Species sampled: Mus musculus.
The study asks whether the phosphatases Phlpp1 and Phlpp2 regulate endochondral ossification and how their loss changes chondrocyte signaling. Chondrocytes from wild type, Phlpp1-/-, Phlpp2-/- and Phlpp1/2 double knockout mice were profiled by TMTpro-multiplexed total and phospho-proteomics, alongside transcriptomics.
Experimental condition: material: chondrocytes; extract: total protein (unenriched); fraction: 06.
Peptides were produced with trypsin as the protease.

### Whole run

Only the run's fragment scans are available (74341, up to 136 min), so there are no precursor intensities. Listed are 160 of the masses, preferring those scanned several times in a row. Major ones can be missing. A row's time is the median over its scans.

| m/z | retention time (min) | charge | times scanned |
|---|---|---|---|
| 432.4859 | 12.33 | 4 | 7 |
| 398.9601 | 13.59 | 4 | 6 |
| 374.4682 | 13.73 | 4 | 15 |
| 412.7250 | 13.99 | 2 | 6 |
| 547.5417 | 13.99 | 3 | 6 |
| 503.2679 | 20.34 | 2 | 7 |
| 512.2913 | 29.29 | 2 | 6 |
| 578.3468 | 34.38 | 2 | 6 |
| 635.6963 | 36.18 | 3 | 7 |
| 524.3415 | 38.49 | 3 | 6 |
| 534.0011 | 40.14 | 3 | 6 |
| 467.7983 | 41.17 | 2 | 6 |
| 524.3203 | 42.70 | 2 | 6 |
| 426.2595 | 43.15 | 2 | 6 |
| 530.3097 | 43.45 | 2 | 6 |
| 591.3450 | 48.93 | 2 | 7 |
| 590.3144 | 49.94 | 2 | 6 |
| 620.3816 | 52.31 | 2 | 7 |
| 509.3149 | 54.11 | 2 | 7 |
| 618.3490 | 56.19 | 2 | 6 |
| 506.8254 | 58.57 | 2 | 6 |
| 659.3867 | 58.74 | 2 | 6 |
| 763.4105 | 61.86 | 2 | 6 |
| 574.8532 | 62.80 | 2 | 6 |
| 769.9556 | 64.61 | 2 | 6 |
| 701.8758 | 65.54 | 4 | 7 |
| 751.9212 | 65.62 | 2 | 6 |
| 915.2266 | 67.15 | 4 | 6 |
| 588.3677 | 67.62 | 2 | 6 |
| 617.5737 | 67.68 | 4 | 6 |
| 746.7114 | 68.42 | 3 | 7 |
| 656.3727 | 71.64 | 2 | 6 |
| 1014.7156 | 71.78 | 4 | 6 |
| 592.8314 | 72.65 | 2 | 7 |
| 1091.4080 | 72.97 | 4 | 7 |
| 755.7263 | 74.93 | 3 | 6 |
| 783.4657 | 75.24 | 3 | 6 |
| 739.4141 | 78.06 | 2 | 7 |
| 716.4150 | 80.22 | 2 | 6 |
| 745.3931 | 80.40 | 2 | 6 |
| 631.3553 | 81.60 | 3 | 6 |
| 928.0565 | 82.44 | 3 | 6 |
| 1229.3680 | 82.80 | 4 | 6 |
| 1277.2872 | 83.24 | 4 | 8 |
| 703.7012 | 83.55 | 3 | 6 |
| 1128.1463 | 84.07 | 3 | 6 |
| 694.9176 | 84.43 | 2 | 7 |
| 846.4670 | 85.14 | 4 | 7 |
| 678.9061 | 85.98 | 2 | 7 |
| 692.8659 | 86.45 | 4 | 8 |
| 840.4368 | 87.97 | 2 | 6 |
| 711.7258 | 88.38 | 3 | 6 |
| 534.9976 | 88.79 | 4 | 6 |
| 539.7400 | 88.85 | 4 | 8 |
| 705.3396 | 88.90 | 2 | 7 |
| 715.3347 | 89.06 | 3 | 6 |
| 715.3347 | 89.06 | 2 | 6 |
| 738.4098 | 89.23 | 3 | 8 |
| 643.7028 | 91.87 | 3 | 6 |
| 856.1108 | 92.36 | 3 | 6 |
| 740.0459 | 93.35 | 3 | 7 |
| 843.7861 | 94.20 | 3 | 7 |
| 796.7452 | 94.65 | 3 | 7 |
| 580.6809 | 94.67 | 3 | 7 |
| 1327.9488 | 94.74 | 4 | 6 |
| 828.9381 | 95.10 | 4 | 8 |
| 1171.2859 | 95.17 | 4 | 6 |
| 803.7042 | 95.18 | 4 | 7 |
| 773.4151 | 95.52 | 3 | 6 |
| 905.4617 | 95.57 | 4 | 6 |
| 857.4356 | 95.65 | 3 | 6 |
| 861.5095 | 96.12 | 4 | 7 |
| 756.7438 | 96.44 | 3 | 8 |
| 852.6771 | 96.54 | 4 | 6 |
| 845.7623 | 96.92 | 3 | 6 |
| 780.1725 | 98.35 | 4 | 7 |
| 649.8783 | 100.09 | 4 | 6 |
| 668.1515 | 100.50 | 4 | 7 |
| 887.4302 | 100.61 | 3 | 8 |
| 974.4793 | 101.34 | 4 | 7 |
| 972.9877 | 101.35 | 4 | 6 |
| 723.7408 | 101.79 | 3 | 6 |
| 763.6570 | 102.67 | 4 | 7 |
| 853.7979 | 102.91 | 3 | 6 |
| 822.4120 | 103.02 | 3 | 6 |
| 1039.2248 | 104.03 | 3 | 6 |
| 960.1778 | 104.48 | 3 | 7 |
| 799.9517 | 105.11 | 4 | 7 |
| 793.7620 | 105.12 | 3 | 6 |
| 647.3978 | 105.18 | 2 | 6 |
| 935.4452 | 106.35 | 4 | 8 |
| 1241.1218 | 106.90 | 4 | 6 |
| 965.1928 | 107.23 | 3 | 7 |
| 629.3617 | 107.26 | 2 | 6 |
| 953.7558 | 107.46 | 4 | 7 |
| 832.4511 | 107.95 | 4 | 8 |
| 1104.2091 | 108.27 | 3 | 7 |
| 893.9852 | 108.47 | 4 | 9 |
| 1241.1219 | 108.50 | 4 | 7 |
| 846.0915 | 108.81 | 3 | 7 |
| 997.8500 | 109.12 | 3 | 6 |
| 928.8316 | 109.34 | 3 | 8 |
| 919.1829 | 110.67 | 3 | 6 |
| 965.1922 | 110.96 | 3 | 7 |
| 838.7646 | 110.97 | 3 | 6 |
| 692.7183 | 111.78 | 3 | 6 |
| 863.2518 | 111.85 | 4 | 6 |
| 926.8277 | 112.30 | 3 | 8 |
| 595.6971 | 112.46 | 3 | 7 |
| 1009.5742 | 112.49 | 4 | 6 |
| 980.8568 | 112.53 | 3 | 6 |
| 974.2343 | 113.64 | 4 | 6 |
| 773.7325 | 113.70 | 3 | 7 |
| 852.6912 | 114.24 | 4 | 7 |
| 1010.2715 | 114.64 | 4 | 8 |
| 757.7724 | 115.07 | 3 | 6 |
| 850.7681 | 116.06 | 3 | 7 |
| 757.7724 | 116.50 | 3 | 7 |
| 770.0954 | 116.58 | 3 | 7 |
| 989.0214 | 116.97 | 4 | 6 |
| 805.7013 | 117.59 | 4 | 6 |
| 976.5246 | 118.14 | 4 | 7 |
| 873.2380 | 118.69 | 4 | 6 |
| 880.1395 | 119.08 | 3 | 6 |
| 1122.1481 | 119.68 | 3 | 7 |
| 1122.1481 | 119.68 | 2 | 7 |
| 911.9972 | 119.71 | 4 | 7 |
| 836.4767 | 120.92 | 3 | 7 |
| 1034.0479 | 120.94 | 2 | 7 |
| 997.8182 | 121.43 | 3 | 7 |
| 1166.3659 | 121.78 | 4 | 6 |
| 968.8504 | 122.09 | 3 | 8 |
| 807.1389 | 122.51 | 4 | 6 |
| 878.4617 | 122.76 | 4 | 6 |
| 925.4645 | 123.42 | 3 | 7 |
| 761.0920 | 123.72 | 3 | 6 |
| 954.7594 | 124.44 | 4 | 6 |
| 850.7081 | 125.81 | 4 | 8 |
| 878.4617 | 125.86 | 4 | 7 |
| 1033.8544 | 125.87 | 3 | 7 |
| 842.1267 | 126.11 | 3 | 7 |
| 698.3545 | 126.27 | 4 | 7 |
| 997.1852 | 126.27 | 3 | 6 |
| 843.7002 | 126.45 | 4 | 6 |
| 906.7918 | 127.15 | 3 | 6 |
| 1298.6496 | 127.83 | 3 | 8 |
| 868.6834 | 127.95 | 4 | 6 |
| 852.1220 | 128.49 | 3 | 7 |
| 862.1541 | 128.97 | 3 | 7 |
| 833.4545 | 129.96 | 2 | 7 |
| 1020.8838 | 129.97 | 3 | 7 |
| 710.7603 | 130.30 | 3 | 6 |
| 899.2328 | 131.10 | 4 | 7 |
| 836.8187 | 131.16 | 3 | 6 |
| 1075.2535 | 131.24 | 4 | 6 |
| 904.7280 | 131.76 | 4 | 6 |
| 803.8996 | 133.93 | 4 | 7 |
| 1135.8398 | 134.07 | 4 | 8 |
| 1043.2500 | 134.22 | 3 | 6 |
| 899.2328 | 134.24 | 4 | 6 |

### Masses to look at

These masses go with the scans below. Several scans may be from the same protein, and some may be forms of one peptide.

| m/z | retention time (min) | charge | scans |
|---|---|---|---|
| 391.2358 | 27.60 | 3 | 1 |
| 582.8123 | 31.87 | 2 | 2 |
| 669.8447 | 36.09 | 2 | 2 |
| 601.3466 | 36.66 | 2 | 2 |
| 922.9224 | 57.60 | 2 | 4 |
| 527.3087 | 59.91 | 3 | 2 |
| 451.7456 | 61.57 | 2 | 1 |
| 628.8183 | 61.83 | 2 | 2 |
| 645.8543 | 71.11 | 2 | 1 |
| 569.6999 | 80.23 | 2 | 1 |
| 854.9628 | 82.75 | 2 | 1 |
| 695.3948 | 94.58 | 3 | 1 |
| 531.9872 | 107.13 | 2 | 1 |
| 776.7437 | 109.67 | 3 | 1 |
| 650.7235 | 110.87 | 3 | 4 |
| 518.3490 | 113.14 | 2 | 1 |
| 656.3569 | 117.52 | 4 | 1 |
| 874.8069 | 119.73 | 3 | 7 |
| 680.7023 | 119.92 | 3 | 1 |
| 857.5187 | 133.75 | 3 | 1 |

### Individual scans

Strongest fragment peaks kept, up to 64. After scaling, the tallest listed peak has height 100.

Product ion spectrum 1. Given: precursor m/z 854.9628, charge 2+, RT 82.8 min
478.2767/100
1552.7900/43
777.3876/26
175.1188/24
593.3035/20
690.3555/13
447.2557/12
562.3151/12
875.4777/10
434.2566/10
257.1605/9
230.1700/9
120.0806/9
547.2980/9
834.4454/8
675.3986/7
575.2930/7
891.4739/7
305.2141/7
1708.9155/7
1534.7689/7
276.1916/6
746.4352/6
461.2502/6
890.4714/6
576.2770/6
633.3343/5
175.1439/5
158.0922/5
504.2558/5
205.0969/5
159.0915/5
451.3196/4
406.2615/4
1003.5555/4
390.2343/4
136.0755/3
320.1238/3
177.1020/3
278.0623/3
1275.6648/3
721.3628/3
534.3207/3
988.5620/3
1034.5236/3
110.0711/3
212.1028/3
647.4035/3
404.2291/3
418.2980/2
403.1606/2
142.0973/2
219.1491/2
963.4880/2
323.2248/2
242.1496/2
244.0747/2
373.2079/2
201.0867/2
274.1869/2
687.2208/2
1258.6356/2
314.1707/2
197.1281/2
Candidate: [TMTpro]-EQLAELQN[Deamidated]GFVR
How sure: confident
Ion assignments: 478.2767: y4 | 175.1188: y1 | 593.3035: y5 | 562.3151: b2 | 875.4777: b5 | 434.2566: b1 | 257.1605: y2-NH3 | 120.0806: immonium F | 834.4454: y7 | 675.3986: b3 | 305.2141: cleaved tag | 1708.9155: precursor | 746.4352: b4 | 461.2502: y4-NH3 | 576.2770: y5-NH3 | 158.0922: y1-NH3 | 205.0969: GF internal | 406.2615: a1 | 320.1238: N[Deamidated]GF internal | 177.1020: GF-CO internal | 1275.6648: y11 | 721.3628: y6 | 534.3207: a2 | 988.5620: b6 | 1034.5236: y9 | 647.4035: a3 | 404.2291: y3-NH3 | 963.4880: y8 | 242.1496: QL internal | 201.0867: AE internal | 274.1869: y2 | 1258.6356: y11-NH3 | 314.1707: LAE internal

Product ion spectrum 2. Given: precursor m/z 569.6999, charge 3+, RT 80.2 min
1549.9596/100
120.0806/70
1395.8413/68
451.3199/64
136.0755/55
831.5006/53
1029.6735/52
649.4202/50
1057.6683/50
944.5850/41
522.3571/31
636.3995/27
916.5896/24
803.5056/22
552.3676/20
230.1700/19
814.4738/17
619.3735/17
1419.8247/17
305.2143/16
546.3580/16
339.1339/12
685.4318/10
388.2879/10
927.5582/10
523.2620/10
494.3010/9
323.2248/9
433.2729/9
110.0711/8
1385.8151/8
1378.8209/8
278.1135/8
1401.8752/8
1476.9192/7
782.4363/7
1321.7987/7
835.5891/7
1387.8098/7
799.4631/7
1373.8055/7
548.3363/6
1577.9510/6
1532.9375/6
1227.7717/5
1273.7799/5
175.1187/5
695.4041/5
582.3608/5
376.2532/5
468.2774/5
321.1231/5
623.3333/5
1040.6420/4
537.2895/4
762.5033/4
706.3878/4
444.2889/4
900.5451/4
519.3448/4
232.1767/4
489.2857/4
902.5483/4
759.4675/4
Candidate: [TMTpro]-RLQELLPTK[TMTpro] as its M+1 isotope
How sure: confident
Ion assignments: 451.3199: y1 | 831.5006: b4 | 1029.6735: a6 | 649.4202: y3 | 1057.6683: b6 | 944.5850: b5 | 916.5896: a5 | 803.5056: a4 | 552.3676: y2 | 814.4738: b4-NH3 | 305.2143: cleaved tag | 685.4318: b3-NH3 | 927.5582: b5-NH3 | 494.3010: y6-NH3(2+) | 1227.7717: y8-H2O | 1040.6420: b6-NH3 | 762.5033: y4

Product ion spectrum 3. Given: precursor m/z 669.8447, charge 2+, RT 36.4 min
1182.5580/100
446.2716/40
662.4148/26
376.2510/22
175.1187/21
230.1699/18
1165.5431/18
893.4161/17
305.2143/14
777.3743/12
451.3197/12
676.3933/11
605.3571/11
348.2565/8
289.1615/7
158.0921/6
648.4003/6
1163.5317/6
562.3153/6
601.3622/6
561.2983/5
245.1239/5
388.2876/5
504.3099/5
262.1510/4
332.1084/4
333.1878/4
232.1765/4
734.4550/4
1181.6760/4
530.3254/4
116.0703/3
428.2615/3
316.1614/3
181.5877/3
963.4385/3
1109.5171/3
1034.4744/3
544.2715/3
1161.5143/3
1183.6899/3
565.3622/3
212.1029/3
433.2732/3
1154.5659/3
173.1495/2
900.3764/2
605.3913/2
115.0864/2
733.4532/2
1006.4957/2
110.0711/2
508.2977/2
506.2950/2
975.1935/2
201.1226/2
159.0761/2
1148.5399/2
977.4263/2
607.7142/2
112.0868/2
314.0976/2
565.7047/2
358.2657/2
Candidate: [TMTpro]-AGESEDLASR
How sure: confident
Ion assignments: 446.2716: y4 | 376.2510: b1 | 175.1187: y1 | 893.4161: b6 | 305.2143: cleaved tag | 777.3743: y7 | 348.2565: a1 | 158.0921: y1-NH3 | 562.3153: b3 | 561.2983: y5 | 245.1239: y2-NH3 | 262.1510: y2 | 332.1084: SED internal | 333.1878: y3 | 428.2615: y4-H2O | 316.1614: y3-NH3 | 963.4385: y9 | 544.2715: y5-NH3 | 433.2732: b2 | 1006.4957: b7 | 112.0868: immonium R-NH3 | 314.0976: SED-H2O internal
Probable co-eluting peptide: [TMTpro]-AQTAPNK[TMTpro], charge 2, m/z 669.41; its peaks: 451.3197: y1 | 504.3099: b2 | 565.3622: y2 | 605.3571: b3 | 662.4148: y3 | 676.3933: b4 | 733.4532: y4

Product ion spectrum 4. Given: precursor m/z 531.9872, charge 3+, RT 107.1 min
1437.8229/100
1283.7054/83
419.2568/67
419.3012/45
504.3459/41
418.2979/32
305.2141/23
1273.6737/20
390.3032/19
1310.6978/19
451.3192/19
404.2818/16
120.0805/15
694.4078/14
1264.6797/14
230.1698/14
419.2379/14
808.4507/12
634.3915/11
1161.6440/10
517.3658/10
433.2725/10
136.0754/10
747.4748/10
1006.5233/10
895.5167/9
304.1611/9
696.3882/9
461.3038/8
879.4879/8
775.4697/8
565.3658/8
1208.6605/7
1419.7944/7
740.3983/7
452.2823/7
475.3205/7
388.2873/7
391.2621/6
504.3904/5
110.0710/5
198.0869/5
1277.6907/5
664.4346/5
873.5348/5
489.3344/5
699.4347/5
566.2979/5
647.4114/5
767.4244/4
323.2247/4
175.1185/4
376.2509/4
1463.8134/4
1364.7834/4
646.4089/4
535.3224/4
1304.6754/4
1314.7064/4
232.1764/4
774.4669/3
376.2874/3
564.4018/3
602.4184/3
Candidate: no confident match

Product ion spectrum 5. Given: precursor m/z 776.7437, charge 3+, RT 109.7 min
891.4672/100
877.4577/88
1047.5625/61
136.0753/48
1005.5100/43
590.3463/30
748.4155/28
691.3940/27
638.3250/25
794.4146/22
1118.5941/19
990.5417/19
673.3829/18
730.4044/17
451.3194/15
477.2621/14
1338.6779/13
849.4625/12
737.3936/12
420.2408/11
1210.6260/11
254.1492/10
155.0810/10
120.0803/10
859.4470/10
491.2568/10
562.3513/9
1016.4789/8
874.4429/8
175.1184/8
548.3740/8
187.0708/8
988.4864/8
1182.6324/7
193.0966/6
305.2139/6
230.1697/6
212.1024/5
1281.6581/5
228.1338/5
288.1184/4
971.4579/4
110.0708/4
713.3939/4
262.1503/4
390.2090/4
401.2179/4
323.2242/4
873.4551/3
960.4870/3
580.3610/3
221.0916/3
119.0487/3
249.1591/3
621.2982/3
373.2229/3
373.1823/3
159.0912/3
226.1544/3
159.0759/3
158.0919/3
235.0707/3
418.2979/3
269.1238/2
Candidate: [TMTpro]-DGLTGELGYLNPGVFTQSR
How sure: confident
Ion assignments: 891.4672: y8 | 877.4577: b6 | 1047.5625: b8 | 136.0753: immonium Y | 1005.5100: y9 | 590.3463: b3 | 748.4155: b5 | 691.3940: b4 | 638.3250: y5 | 794.4146: y7 | 1118.5941: y10 | 990.5417: b7 | 673.3829: b4-H2O | 730.4044: b5-H2O | 477.2621: b2 | 1338.6779: y12 | 849.4625: a6 | 737.3936: y6 | 420.2408: b1 | 1210.6260: b9 | 254.1492: PGV internal | 155.0810: PG internal | 120.0803: immonium F | 859.4470: b6-H2O | 491.2568: y4 | 562.3513: a3 | 874.4429: y8-NH3 | 175.1184: y1 | 187.0708: GE internal | 988.4864: y9-NH3 | 1182.6324: a9 | 193.0966: GY-CO internal | 305.2139: cleaved tag | 212.1024: NP internal | 1281.6581: y11 | 228.1338: LN internal | 288.1184: TGE internal | 262.1503: y2 | 390.2090: y3 | 401.2179: PGVF internal | 873.4551: y8-H2O | 221.0916: GY internal | 621.2982: y5-NH3 | 373.1823: y3-NH3 | 159.0759: TG internal | 158.0919: y1-NH3 | 269.1238: NPG internal

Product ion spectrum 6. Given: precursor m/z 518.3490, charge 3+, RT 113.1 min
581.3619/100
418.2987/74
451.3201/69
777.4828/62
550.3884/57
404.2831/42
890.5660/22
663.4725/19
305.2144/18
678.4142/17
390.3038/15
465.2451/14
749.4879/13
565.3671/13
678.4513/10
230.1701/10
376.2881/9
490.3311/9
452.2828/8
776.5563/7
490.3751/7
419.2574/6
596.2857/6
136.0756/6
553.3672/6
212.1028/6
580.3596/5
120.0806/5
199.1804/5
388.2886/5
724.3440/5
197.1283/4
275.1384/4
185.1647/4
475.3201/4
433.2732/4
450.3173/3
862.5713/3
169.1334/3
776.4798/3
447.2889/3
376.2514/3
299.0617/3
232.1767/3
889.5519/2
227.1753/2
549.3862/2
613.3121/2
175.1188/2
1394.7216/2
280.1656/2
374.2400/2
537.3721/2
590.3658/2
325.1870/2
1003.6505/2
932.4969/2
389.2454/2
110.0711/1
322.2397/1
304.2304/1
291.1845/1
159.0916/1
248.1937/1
Candidate: [TMTpro]-LYPVLLVK[TMTpro]
How sure: confident
Ion assignments: 581.3619: b2 | 418.2987: b1 | 451.3201: y1 | 777.4828: b4 | 550.3884: y2 | 890.5660: b5 | 663.4725: y3 | 305.2144: cleaved tag | 678.4142: b3 | 390.3038: a1 | 749.4879: a4 | 776.5563: y4 | 136.0756: immonium Y | 553.3672: a2 | 199.1804: LL-CO internal | 197.1283: PV internal | 862.5713: a5 | 169.1334: PV-CO internal | 227.1753: LL internal | 1003.6505: b6

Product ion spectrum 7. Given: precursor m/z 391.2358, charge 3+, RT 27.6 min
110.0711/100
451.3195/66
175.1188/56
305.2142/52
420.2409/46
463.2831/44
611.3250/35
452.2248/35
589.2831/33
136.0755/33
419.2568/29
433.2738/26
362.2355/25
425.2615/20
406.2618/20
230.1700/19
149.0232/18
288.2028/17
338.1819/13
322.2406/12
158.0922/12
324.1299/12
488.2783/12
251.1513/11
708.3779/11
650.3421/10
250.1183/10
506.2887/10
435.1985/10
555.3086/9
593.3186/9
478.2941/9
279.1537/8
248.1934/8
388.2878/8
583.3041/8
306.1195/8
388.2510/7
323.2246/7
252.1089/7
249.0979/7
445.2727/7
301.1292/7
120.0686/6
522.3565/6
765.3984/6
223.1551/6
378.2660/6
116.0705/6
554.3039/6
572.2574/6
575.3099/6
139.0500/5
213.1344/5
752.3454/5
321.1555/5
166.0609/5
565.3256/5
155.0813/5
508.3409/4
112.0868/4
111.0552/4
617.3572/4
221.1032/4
Candidate: [TMTpro]-GGSSGAK[TMTpro]
How sure: confident
Ion assignments: 451.3195: y1 | 305.2142: cleaved tag | 419.2568: b2 | 362.2355: b1 | 488.2783: b3-H2O | 650.3421: b5 | 506.2887: b3 | 593.3186: b4 | 478.2941: a3 | 522.3565: y2 | 575.3099: b4-H2O | 565.3256: a4

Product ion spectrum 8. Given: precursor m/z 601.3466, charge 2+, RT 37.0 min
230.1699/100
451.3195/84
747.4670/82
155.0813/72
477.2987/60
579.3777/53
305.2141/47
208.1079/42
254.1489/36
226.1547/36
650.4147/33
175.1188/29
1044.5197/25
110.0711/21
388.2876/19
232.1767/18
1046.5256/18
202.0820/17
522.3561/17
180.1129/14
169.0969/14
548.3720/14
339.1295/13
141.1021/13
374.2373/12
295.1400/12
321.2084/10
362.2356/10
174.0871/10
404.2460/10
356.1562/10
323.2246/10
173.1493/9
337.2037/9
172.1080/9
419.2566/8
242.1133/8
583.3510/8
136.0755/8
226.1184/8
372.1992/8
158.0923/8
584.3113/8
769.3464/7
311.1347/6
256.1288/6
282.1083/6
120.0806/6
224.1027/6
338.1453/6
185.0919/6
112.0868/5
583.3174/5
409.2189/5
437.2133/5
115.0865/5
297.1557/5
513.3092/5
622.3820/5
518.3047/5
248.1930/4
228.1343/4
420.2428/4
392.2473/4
Candidate: NSPGVPAGAK[TMTpro]
How sure: confident
Ion assignments: 451.3195: y1 | 747.4670: y5 | 579.3777: y3 | 305.2141: cleaved tag | 254.1489: PGV internal | 650.4147: y4 | 202.0820: b2 | 522.3561: y2 | 339.1295: b4-NH3 | 374.2373: y5(2+) | 174.0871: a2 | 356.1562: b4 | 242.1133: SPG internal | 226.1184: PAG internal | 282.1083: b3-NH3 | 224.1027: SPG-H2O internal | 338.1453: b4-H2O | 437.2133: b5-H2O | 297.1557: PAGA internal

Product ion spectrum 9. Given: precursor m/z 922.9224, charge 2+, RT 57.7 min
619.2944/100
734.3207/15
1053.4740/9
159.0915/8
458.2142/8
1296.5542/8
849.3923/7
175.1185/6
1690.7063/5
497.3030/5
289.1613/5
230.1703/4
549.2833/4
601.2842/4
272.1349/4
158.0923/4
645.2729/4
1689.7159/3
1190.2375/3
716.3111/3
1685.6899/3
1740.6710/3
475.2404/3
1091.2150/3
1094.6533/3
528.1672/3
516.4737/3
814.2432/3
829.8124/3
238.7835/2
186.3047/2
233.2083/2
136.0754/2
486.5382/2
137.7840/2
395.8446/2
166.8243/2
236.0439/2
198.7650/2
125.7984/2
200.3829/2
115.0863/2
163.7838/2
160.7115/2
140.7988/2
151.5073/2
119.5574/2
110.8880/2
Candidate: [TMTpro]-EDNEGVYN[Deamidated]GSWGGR
How sure: confident
Ion assignments: 619.2944: y6 | 734.3207: y7 | 1053.4740: y10 | 159.0915: immonium W | 458.2142: y4-NH3 | 1296.5542: y12 | 849.3923: b5 | 175.1185: y1 | 289.1613: y3 | 549.2833: b2 | 601.2842: y6-H2O | 272.1349: y3-NH3 | 158.0923: y1-NH3 | 716.3111: y7-H2O | 475.2404: y4 | 136.0754: immonium Y

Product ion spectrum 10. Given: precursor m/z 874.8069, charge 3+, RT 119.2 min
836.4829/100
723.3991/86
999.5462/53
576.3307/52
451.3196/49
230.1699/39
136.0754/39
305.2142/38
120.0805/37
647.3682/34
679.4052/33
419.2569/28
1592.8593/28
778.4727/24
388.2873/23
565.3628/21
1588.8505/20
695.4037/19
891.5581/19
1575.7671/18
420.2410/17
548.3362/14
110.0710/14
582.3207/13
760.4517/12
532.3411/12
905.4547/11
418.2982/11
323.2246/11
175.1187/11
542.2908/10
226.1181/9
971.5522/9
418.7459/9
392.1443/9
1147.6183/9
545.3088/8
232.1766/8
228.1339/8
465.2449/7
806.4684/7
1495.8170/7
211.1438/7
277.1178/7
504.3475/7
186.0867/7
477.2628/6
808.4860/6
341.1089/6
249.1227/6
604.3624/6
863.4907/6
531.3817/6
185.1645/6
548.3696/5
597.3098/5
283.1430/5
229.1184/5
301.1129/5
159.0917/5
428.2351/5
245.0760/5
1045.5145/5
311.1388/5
Candidate: [TMTpro]-DGVFLYFEDNAGVIVNNK[TMTpro]
How sure: confident
Ion assignments: 836.4829: b5 | 723.3991: b4 | 999.5462: b6 | 576.3307: b3 | 451.3196: y1 | 136.0754: immonium Y | 305.2142: cleaved tag | 120.0805: immonium F | 679.4052: y3 | 778.4727: y4 | 565.3628: y2 | 695.4037: a4 | 891.5581: y5 | 1575.7671: b11 | 420.2410: b1 | 548.3362: a3 | 971.5522: a6 | 392.1443: FED internal | 228.1339: AGV internal | 277.1178: FE internal | 186.0867: NA internal | 477.2628: b2 | 808.4860: a5 | 249.1227: FE-CO internal | 283.1430: YF-CO internal | 301.1129: DNA internal | 245.0760: ED internal | 311.1388: YF internal

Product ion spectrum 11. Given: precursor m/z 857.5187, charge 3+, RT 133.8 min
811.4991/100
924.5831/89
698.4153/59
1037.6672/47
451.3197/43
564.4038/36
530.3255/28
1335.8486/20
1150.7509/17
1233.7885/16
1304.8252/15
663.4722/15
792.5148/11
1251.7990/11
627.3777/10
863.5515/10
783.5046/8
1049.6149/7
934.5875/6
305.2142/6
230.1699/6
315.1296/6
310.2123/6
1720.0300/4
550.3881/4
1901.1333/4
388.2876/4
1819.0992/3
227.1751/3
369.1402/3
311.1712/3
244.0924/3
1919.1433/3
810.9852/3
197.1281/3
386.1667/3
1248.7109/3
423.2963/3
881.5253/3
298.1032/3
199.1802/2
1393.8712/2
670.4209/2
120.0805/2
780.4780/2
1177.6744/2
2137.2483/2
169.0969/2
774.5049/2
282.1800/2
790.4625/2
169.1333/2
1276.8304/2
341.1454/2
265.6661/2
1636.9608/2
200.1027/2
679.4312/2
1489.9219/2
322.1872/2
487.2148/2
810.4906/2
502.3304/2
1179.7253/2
Candidate: [TMTpro]-PQPAILLLTAAQDAAEVLK[TMTpro]
How sure: confident
Ion assignments: 811.4991: b5 | 924.5831: b6 | 698.4153: b4 | 1037.6672: b7 | 451.3197: y1 | 564.4038: y2 | 530.3255: b2 | 1150.7509: b8 | 1233.7885: b9-H2O | 1304.8252: b10-H2O | 663.4722: y3 | 792.5148: y4 | 1251.7990: b9 | 627.3777: b3 | 863.5515: y5 | 783.5046: a5 | 1049.6149: y7 | 934.5875: y6 | 305.2142: cleaved tag | 315.1296: AQD internal | 227.1751: IL internal | 244.0924: QD internal | 386.1667: AAQD internal | 1248.7109: y9 | 199.1802: IL-CO internal | 1393.8712: b11 | 670.4209: a4 | 1177.6744: y8 | 169.0969: PA internal | 774.5049: y4-H2O | 282.1800: PAI internal | 1636.9608: b13 | 200.1027: AQ internal | 502.3304: a2

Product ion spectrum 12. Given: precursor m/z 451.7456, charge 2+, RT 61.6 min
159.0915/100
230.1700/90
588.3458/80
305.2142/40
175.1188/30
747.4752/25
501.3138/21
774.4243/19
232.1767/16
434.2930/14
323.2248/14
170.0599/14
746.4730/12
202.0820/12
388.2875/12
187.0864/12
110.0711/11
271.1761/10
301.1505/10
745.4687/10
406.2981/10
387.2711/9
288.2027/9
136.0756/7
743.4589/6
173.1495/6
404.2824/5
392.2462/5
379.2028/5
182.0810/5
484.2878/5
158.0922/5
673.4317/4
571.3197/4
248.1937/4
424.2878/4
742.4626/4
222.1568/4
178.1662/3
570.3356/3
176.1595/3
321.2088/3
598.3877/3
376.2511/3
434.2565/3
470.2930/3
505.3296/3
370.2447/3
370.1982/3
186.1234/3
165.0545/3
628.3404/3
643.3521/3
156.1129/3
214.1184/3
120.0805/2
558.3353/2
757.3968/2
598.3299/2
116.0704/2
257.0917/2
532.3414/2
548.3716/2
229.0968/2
Candidate: no reliable match

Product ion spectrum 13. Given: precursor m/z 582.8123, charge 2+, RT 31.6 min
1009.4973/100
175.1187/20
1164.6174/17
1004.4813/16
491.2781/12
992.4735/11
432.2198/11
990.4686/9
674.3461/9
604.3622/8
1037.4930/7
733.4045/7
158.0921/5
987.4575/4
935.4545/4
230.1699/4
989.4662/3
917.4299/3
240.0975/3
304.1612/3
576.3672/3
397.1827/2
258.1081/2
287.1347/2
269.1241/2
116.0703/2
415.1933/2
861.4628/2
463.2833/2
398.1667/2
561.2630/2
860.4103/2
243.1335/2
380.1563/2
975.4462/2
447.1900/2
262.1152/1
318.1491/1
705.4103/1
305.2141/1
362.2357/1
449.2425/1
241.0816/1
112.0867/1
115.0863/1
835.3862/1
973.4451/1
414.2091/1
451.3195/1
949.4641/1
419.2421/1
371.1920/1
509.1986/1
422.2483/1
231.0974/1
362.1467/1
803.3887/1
Candidate: [TMTpro]-GEIEQER
How sure: confident
Ion assignments: 175.1187: y1 | 1164.6174: precursor | 491.2781: b2 | 432.2198: y3 | 674.3461: y5 | 604.3622: b3 | 733.4045: b4 | 158.0921: y1-NH3 | 304.1612: y2 | 576.3672: a3 | 287.1347: y2-NH3 | 415.1933: y3-NH3 | 861.4628: b5 | 463.2833: a2 | 561.2630: y4 | 705.4103: a4 | 305.2141: cleaved tag | 362.2357: b1 | 112.0867: immonium R-NH3 | 414.2091: y3-H2O | 371.1920: IEQ internal | 803.3887: y6

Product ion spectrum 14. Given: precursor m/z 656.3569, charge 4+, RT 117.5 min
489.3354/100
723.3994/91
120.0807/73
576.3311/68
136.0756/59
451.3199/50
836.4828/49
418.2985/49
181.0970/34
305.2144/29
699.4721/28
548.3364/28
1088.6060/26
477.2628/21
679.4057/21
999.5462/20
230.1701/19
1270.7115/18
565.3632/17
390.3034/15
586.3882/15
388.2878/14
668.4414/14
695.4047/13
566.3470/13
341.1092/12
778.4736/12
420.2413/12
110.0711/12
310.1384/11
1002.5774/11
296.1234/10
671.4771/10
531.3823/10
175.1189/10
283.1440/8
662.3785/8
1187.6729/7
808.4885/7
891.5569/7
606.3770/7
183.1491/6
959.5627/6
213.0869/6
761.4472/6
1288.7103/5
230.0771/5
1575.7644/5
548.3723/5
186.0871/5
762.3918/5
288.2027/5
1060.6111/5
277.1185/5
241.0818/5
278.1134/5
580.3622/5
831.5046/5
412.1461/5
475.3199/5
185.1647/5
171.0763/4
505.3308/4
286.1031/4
Same neutral mass as scan 10, in a different charge state, but 2 min earlier. Recurring here: scan 10's b5, b6, b11, y1, y2, y3, y4 and y5.
Candidate: [TMTpro]-DGVFLYFEDNAGVIVNNK[TMTpro]
How sure: confident
Ion assignments: 723.3994: b4 | 120.0807: immonium F | 576.3311: b3 | 136.0756: immonium Y | 451.3199: y1 | 836.4828: b5 | 305.2144: cleaved tag | 548.3364: a3 | 477.2628: b2 | 679.4057: y3 | 999.5462: b6 | 565.3632: y2 | 695.4047: a4 | 778.4736: y4 | 420.2413: b1 | 662.3785: y3-NH3 | 808.4885: a5 | 891.5569: y5 | 761.4472: y4-NH3 | 230.0771: DN internal | 1575.7644: b11 | 186.0871: NA internal | 277.1185: FE internal

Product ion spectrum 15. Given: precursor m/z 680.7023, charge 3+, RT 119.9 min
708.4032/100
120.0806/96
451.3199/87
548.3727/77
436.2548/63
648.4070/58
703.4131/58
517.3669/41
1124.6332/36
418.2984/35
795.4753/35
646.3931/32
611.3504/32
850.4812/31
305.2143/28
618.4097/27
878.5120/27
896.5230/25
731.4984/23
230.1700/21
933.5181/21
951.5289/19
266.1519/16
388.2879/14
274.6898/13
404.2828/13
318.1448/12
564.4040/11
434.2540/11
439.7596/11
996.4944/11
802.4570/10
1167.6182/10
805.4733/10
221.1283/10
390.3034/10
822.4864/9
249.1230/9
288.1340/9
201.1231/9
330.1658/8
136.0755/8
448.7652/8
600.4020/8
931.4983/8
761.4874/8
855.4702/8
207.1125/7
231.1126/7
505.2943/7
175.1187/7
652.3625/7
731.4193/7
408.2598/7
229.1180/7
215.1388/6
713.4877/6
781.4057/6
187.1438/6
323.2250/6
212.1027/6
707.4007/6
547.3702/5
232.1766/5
Candidate: [TMTpro]-MPLGFTFSFPC[Carbamidomethyl]K[TMTpro]
How sure: confident
Ion assignments: 708.4032: y3 | 120.0806: immonium F | 451.3199: y1 | 436.2548: b1 | 703.4131: b4 | 646.3931: b3 | 611.3504: y2 | 850.4812: b5 | 305.2143: cleaved tag | 933.5181: b6-H2O | 951.5289: b6 | 1167.6182: b8-H2O | 221.1283: FT-CO internal | 822.4864: a5 | 249.1230: FT internal | 855.4702: y4 | 231.1126: FT-H2O internal | 408.2598: a1
Probable co-eluting peptide: [TMTpro]-IVMFTIDIGEAPK[TMTpro], charge 3, m/z 681.40; its peaks: 517.3669: b2 | 548.3727: y2 | 648.4070: b3 | 795.4753: b4 | 805.4733: y5 | 896.5230: b5 | 1124.6332: b7

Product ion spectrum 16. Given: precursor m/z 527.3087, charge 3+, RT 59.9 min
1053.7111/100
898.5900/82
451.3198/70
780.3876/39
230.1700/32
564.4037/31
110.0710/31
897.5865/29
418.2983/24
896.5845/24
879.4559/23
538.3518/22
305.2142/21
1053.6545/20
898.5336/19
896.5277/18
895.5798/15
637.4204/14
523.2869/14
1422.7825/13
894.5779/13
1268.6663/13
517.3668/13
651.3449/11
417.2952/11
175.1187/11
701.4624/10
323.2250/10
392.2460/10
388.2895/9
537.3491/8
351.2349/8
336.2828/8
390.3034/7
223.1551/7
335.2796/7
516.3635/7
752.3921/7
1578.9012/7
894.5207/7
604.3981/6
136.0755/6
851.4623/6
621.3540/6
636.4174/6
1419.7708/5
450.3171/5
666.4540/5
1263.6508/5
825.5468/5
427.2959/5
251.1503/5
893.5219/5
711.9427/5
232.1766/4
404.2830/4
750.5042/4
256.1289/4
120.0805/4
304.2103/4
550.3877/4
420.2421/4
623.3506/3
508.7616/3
Candidate: [TMTpro]-SMQEVHIK[TMTpro]
How sure: confident
Ion assignments: 451.3198: y1 | 780.3876: b4 | 564.4037: y2 | 110.0710: immonium H | 879.4559: b5 | 305.2142: cleaved tag | 523.2869: b2 | 651.3449: b3 | 701.4624: y3 | 392.2460: b1 | 351.2349: y3(2+) | 752.3921: a4 | 851.4623: a5 | 623.3506: a3 | 508.7616: b6(2+)

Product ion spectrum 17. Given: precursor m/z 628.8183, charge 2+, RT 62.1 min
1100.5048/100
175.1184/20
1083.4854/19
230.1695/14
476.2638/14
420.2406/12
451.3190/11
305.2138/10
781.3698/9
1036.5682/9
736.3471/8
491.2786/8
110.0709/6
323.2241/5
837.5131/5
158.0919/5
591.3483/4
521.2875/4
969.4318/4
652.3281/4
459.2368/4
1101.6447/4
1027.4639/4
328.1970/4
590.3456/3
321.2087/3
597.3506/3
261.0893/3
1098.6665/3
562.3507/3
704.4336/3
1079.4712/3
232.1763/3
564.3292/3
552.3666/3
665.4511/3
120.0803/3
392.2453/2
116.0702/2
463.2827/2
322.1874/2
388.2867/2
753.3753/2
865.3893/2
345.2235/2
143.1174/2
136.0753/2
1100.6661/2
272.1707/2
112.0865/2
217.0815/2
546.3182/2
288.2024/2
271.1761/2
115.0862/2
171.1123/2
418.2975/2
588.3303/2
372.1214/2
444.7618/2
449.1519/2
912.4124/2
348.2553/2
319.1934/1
Candidate: [TMTpro]-SEMEMGLR
How sure: confident
Ion assignments: 175.1184: y1 | 476.2638: y4 | 305.2138: cleaved tag | 781.3698: b4 | 736.3471: y6 | 158.0919: y1-NH3 | 521.2875: b2 | 969.4318: b6 | 652.3281: b3 | 459.2368: y4-NH3 | 328.1970: y3-NH3 | 392.2453: b1 | 753.3753: a4 | 865.3893: y7 | 345.2235: y3 | 112.0865: immonium R-NH3 | 288.2024: y2 | 271.1761: y2-NH3 | 449.1519: MEMG internal | 912.4124: b5

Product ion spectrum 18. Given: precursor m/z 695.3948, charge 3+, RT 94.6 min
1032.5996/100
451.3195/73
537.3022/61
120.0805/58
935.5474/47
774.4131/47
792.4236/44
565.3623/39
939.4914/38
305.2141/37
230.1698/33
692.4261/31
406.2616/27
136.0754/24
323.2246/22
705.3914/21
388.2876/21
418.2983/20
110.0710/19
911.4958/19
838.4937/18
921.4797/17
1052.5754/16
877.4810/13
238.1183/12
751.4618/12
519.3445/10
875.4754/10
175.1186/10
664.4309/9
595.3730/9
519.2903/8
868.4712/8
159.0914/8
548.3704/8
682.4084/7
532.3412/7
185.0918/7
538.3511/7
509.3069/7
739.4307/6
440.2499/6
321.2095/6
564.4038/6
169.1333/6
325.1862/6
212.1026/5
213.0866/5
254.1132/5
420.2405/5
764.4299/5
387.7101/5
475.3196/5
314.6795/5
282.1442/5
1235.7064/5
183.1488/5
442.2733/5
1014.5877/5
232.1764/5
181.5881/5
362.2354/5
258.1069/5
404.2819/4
Candidate: [TMTpro]-TMPASFLPPSSVNK[TMTpro]
How sure: confident
Ion assignments: 1032.5996: y7 | 451.3195: y1 | 537.3022: b2 | 120.0805: immonium F | 935.5474: y6 | 774.4131: b5-H2O | 792.4236: b5 | 565.3623: y2 | 939.4914: b6 | 305.2141: cleaved tag | 406.2616: b1 | 705.3914: b4 | 911.4958: a6 | 838.4937: y5 | 921.4797: b6-H2O | 1052.5754: b7 | 751.4618: y4 | 664.4309: y3 | 519.2903: b2-H2O | 185.0918: PS internal | 509.3069: a2 | 764.4299: a5 | 282.1442: PPS internal | 1014.5877: y7-H2O
Probable co-eluting peptide: [TMTpro]-ITYGETGGNSPVQEFTVPGSK[TMTpro], charge 4, m/z 694.87; its peaks: 519.3445: b2 | 538.3511: y2 | 595.3730: y3 | 682.4084: b3 | 692.4261: y4 | 739.4307: b4 | 868.4712: b5

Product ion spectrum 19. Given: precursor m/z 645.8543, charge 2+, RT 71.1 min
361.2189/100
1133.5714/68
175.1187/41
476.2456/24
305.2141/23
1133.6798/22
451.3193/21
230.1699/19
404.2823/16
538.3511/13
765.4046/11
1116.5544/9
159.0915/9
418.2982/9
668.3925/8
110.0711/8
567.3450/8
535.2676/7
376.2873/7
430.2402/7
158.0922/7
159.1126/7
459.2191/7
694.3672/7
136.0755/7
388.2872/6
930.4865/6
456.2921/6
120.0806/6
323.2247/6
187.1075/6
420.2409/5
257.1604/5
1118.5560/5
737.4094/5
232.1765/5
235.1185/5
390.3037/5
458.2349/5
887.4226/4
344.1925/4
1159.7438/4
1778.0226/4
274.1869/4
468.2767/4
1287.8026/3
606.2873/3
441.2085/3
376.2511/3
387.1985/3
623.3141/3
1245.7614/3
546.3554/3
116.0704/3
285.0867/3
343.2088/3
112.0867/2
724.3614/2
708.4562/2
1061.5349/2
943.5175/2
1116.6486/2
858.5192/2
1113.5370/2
Candidate: [TMTpro]-VYTFN[Deamidated]SVR
How sure: confident
Ion assignments: 361.2189: y3 | 175.1187: y1 | 476.2456: y4 | 305.2141: cleaved tag | 404.2823: b1 | 668.3925: b3 | 567.3450: b2 | 376.2873: a1 | 158.0922: y1-NH3 | 159.1126: SV-CO internal | 459.2191: y4-NH3 | 136.0755: immonium Y | 930.4865: b5 | 120.0806: immonium F | 187.1075: SV internal | 257.1604: y2-NH3 | 458.2349: y4-H2O | 887.4226: y7 | 344.1925: y3-NH3 | 274.1869: y2 | 606.2873: y5-NH3 | 623.3141: y5 | 343.2088: y3-H2O | 112.0867: immonium R-NH3 | 724.3614: y6

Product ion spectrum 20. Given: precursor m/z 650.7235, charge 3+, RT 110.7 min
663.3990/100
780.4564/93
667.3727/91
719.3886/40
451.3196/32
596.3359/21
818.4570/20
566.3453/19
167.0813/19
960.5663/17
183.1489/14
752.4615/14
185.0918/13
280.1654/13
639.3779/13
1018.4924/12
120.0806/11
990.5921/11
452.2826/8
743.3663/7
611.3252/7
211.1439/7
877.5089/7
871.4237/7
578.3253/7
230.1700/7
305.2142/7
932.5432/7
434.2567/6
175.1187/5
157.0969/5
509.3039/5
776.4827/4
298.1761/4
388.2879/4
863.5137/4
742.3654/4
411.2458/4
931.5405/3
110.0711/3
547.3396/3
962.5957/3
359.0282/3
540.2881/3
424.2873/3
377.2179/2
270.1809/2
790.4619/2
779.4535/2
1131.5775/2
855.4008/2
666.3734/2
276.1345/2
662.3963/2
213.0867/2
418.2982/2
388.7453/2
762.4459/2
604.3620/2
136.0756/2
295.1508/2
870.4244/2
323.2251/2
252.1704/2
Candidate: [TMTpro]-FGSAIPIPSLPDK[TMTpro]
How sure: confident
Ion assignments: 663.3990: y3 | 780.4564: b5 | 667.3727: b4 | 451.3196: y1 | 596.3359: b3 | 566.3453: y2 | 167.0813: PS-H2O internal | 960.5663: y6 | 183.1489: IP-CO internal | 752.4615: a5 | 185.0918: PS internal | 280.1654: IPS-H2O internal | 639.3779: a4 | 120.0806: immonium F | 990.5921: b7 | 452.2826: b1 | 211.1439: IP internal | 877.5089: b6 | 578.3253: b3-H2O | 305.2142: cleaved tag | 157.0969: PS-CO internal | 509.3039: b2 | 776.4827: y4 | 298.1761: IPS internal | 863.5137: y5 | 962.5957: a7 | 424.2873: a1 | 213.0867: PD internal | 388.7453: y4(2+) | 762.4459: b5-H2O

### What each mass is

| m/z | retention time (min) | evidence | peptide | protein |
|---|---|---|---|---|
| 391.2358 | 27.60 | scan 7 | [TMTpro]-GGSSGAK[TMTpro] | Rpl23 |
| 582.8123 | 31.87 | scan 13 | [TMTpro]-GEIEQER | Atp2b1 (or a close relative) |
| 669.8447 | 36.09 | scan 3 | [TMTpro]-AGESEDLASR | Golga2 |
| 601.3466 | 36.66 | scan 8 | NSPGVPAGAK[TMTpro] | Golga2 |
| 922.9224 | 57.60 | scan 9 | [TMTpro]-EDNEGVYN[Deamidated]GSWGGR | Aldh7a1 |
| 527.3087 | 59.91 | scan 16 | [TMTpro]-SMQEVHIK[TMTpro] | Zc3h11a |
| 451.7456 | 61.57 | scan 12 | unknown | - |
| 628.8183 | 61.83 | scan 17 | [TMTpro]-SEMEMGLR | Hk1 |
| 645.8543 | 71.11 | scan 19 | [TMTpro]-VYTFN[Deamidated]SVR | Atp2b1 (or a close relative) |
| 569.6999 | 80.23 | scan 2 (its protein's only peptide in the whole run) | [TMTpro]-RLQELLPTK[TMTpro] as its M+1 isotope | Ggcx (rests on one peptide) |
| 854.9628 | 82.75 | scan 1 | [TMTpro]-EQLAELQN[Deamidated]GFVR | Golga2 |
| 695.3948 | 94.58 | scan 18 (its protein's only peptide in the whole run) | [TMTpro]-TMPASFLPPSSVNK[TMTpro] | Sqle (rests on one peptide) |
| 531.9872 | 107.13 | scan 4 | unknown | - |
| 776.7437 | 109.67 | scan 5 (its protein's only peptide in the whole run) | [TMTpro]-DGLTGELGYLNPGVFTQSR | Ggcx (rests on one peptide) |
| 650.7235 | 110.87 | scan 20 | [TMTpro]-FGSAIPIPSLPDK[TMTpro] | Snx9 |
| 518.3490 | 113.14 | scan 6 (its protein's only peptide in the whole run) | [TMTpro]-LYPVLLVK[TMTpro] | Mrpl55 (rests on one peptide) |
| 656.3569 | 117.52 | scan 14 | [TMTpro]-DGVFLYFEDNAGVIVNNK[TMTpro] | Rpl23 |
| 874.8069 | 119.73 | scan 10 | [TMTpro]-DGVFLYFEDNAGVIVNNK[TMTpro] | Rpl23 |
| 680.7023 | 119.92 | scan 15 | [TMTpro]-MPLGFTFSFPC[Carbamidomethyl]K[TMTpro] | Hk1 |
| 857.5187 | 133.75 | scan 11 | [TMTpro]-PQPAILLLTAAQDAAEVLK[TMTpro] | Tor1aip1 |

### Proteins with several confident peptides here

- Scans 1, 3 and 8: 3 peptides of Golgin subfamily A member 2 (Golga2, Q921M4). These scans cover residues 36-45, 248-257 and 547-558 of its 999 residues.
- Scans 2 and 5: 2 peptides of Vitamin K-dependent gamma-carboxylase (Ggcx, Q9QYC7). These scans cover residues 326-334 and 417-435 of its 757 residues.
- Scans 7, 10 and 14: 2 peptides of Large ribosomal subunit protein uL14 (Rpl23, P62830). These scans cover residues 7-13 and 92-109 of its 140 residues.
- Scans 13 and 19: 2 peptides of Plasma membrane calcium-transporting ATPase 1 (Atp2b1, G5E829). These scans cover residues 575-582 and 748-754 of its 1220 residues. Each could also come from a close relative.
- Scans 15 and 17: 2 peptides of Hexokinase-1 (Hk1, P17710). These scans cover residues 549-556 and 652-663 of its 974 residues.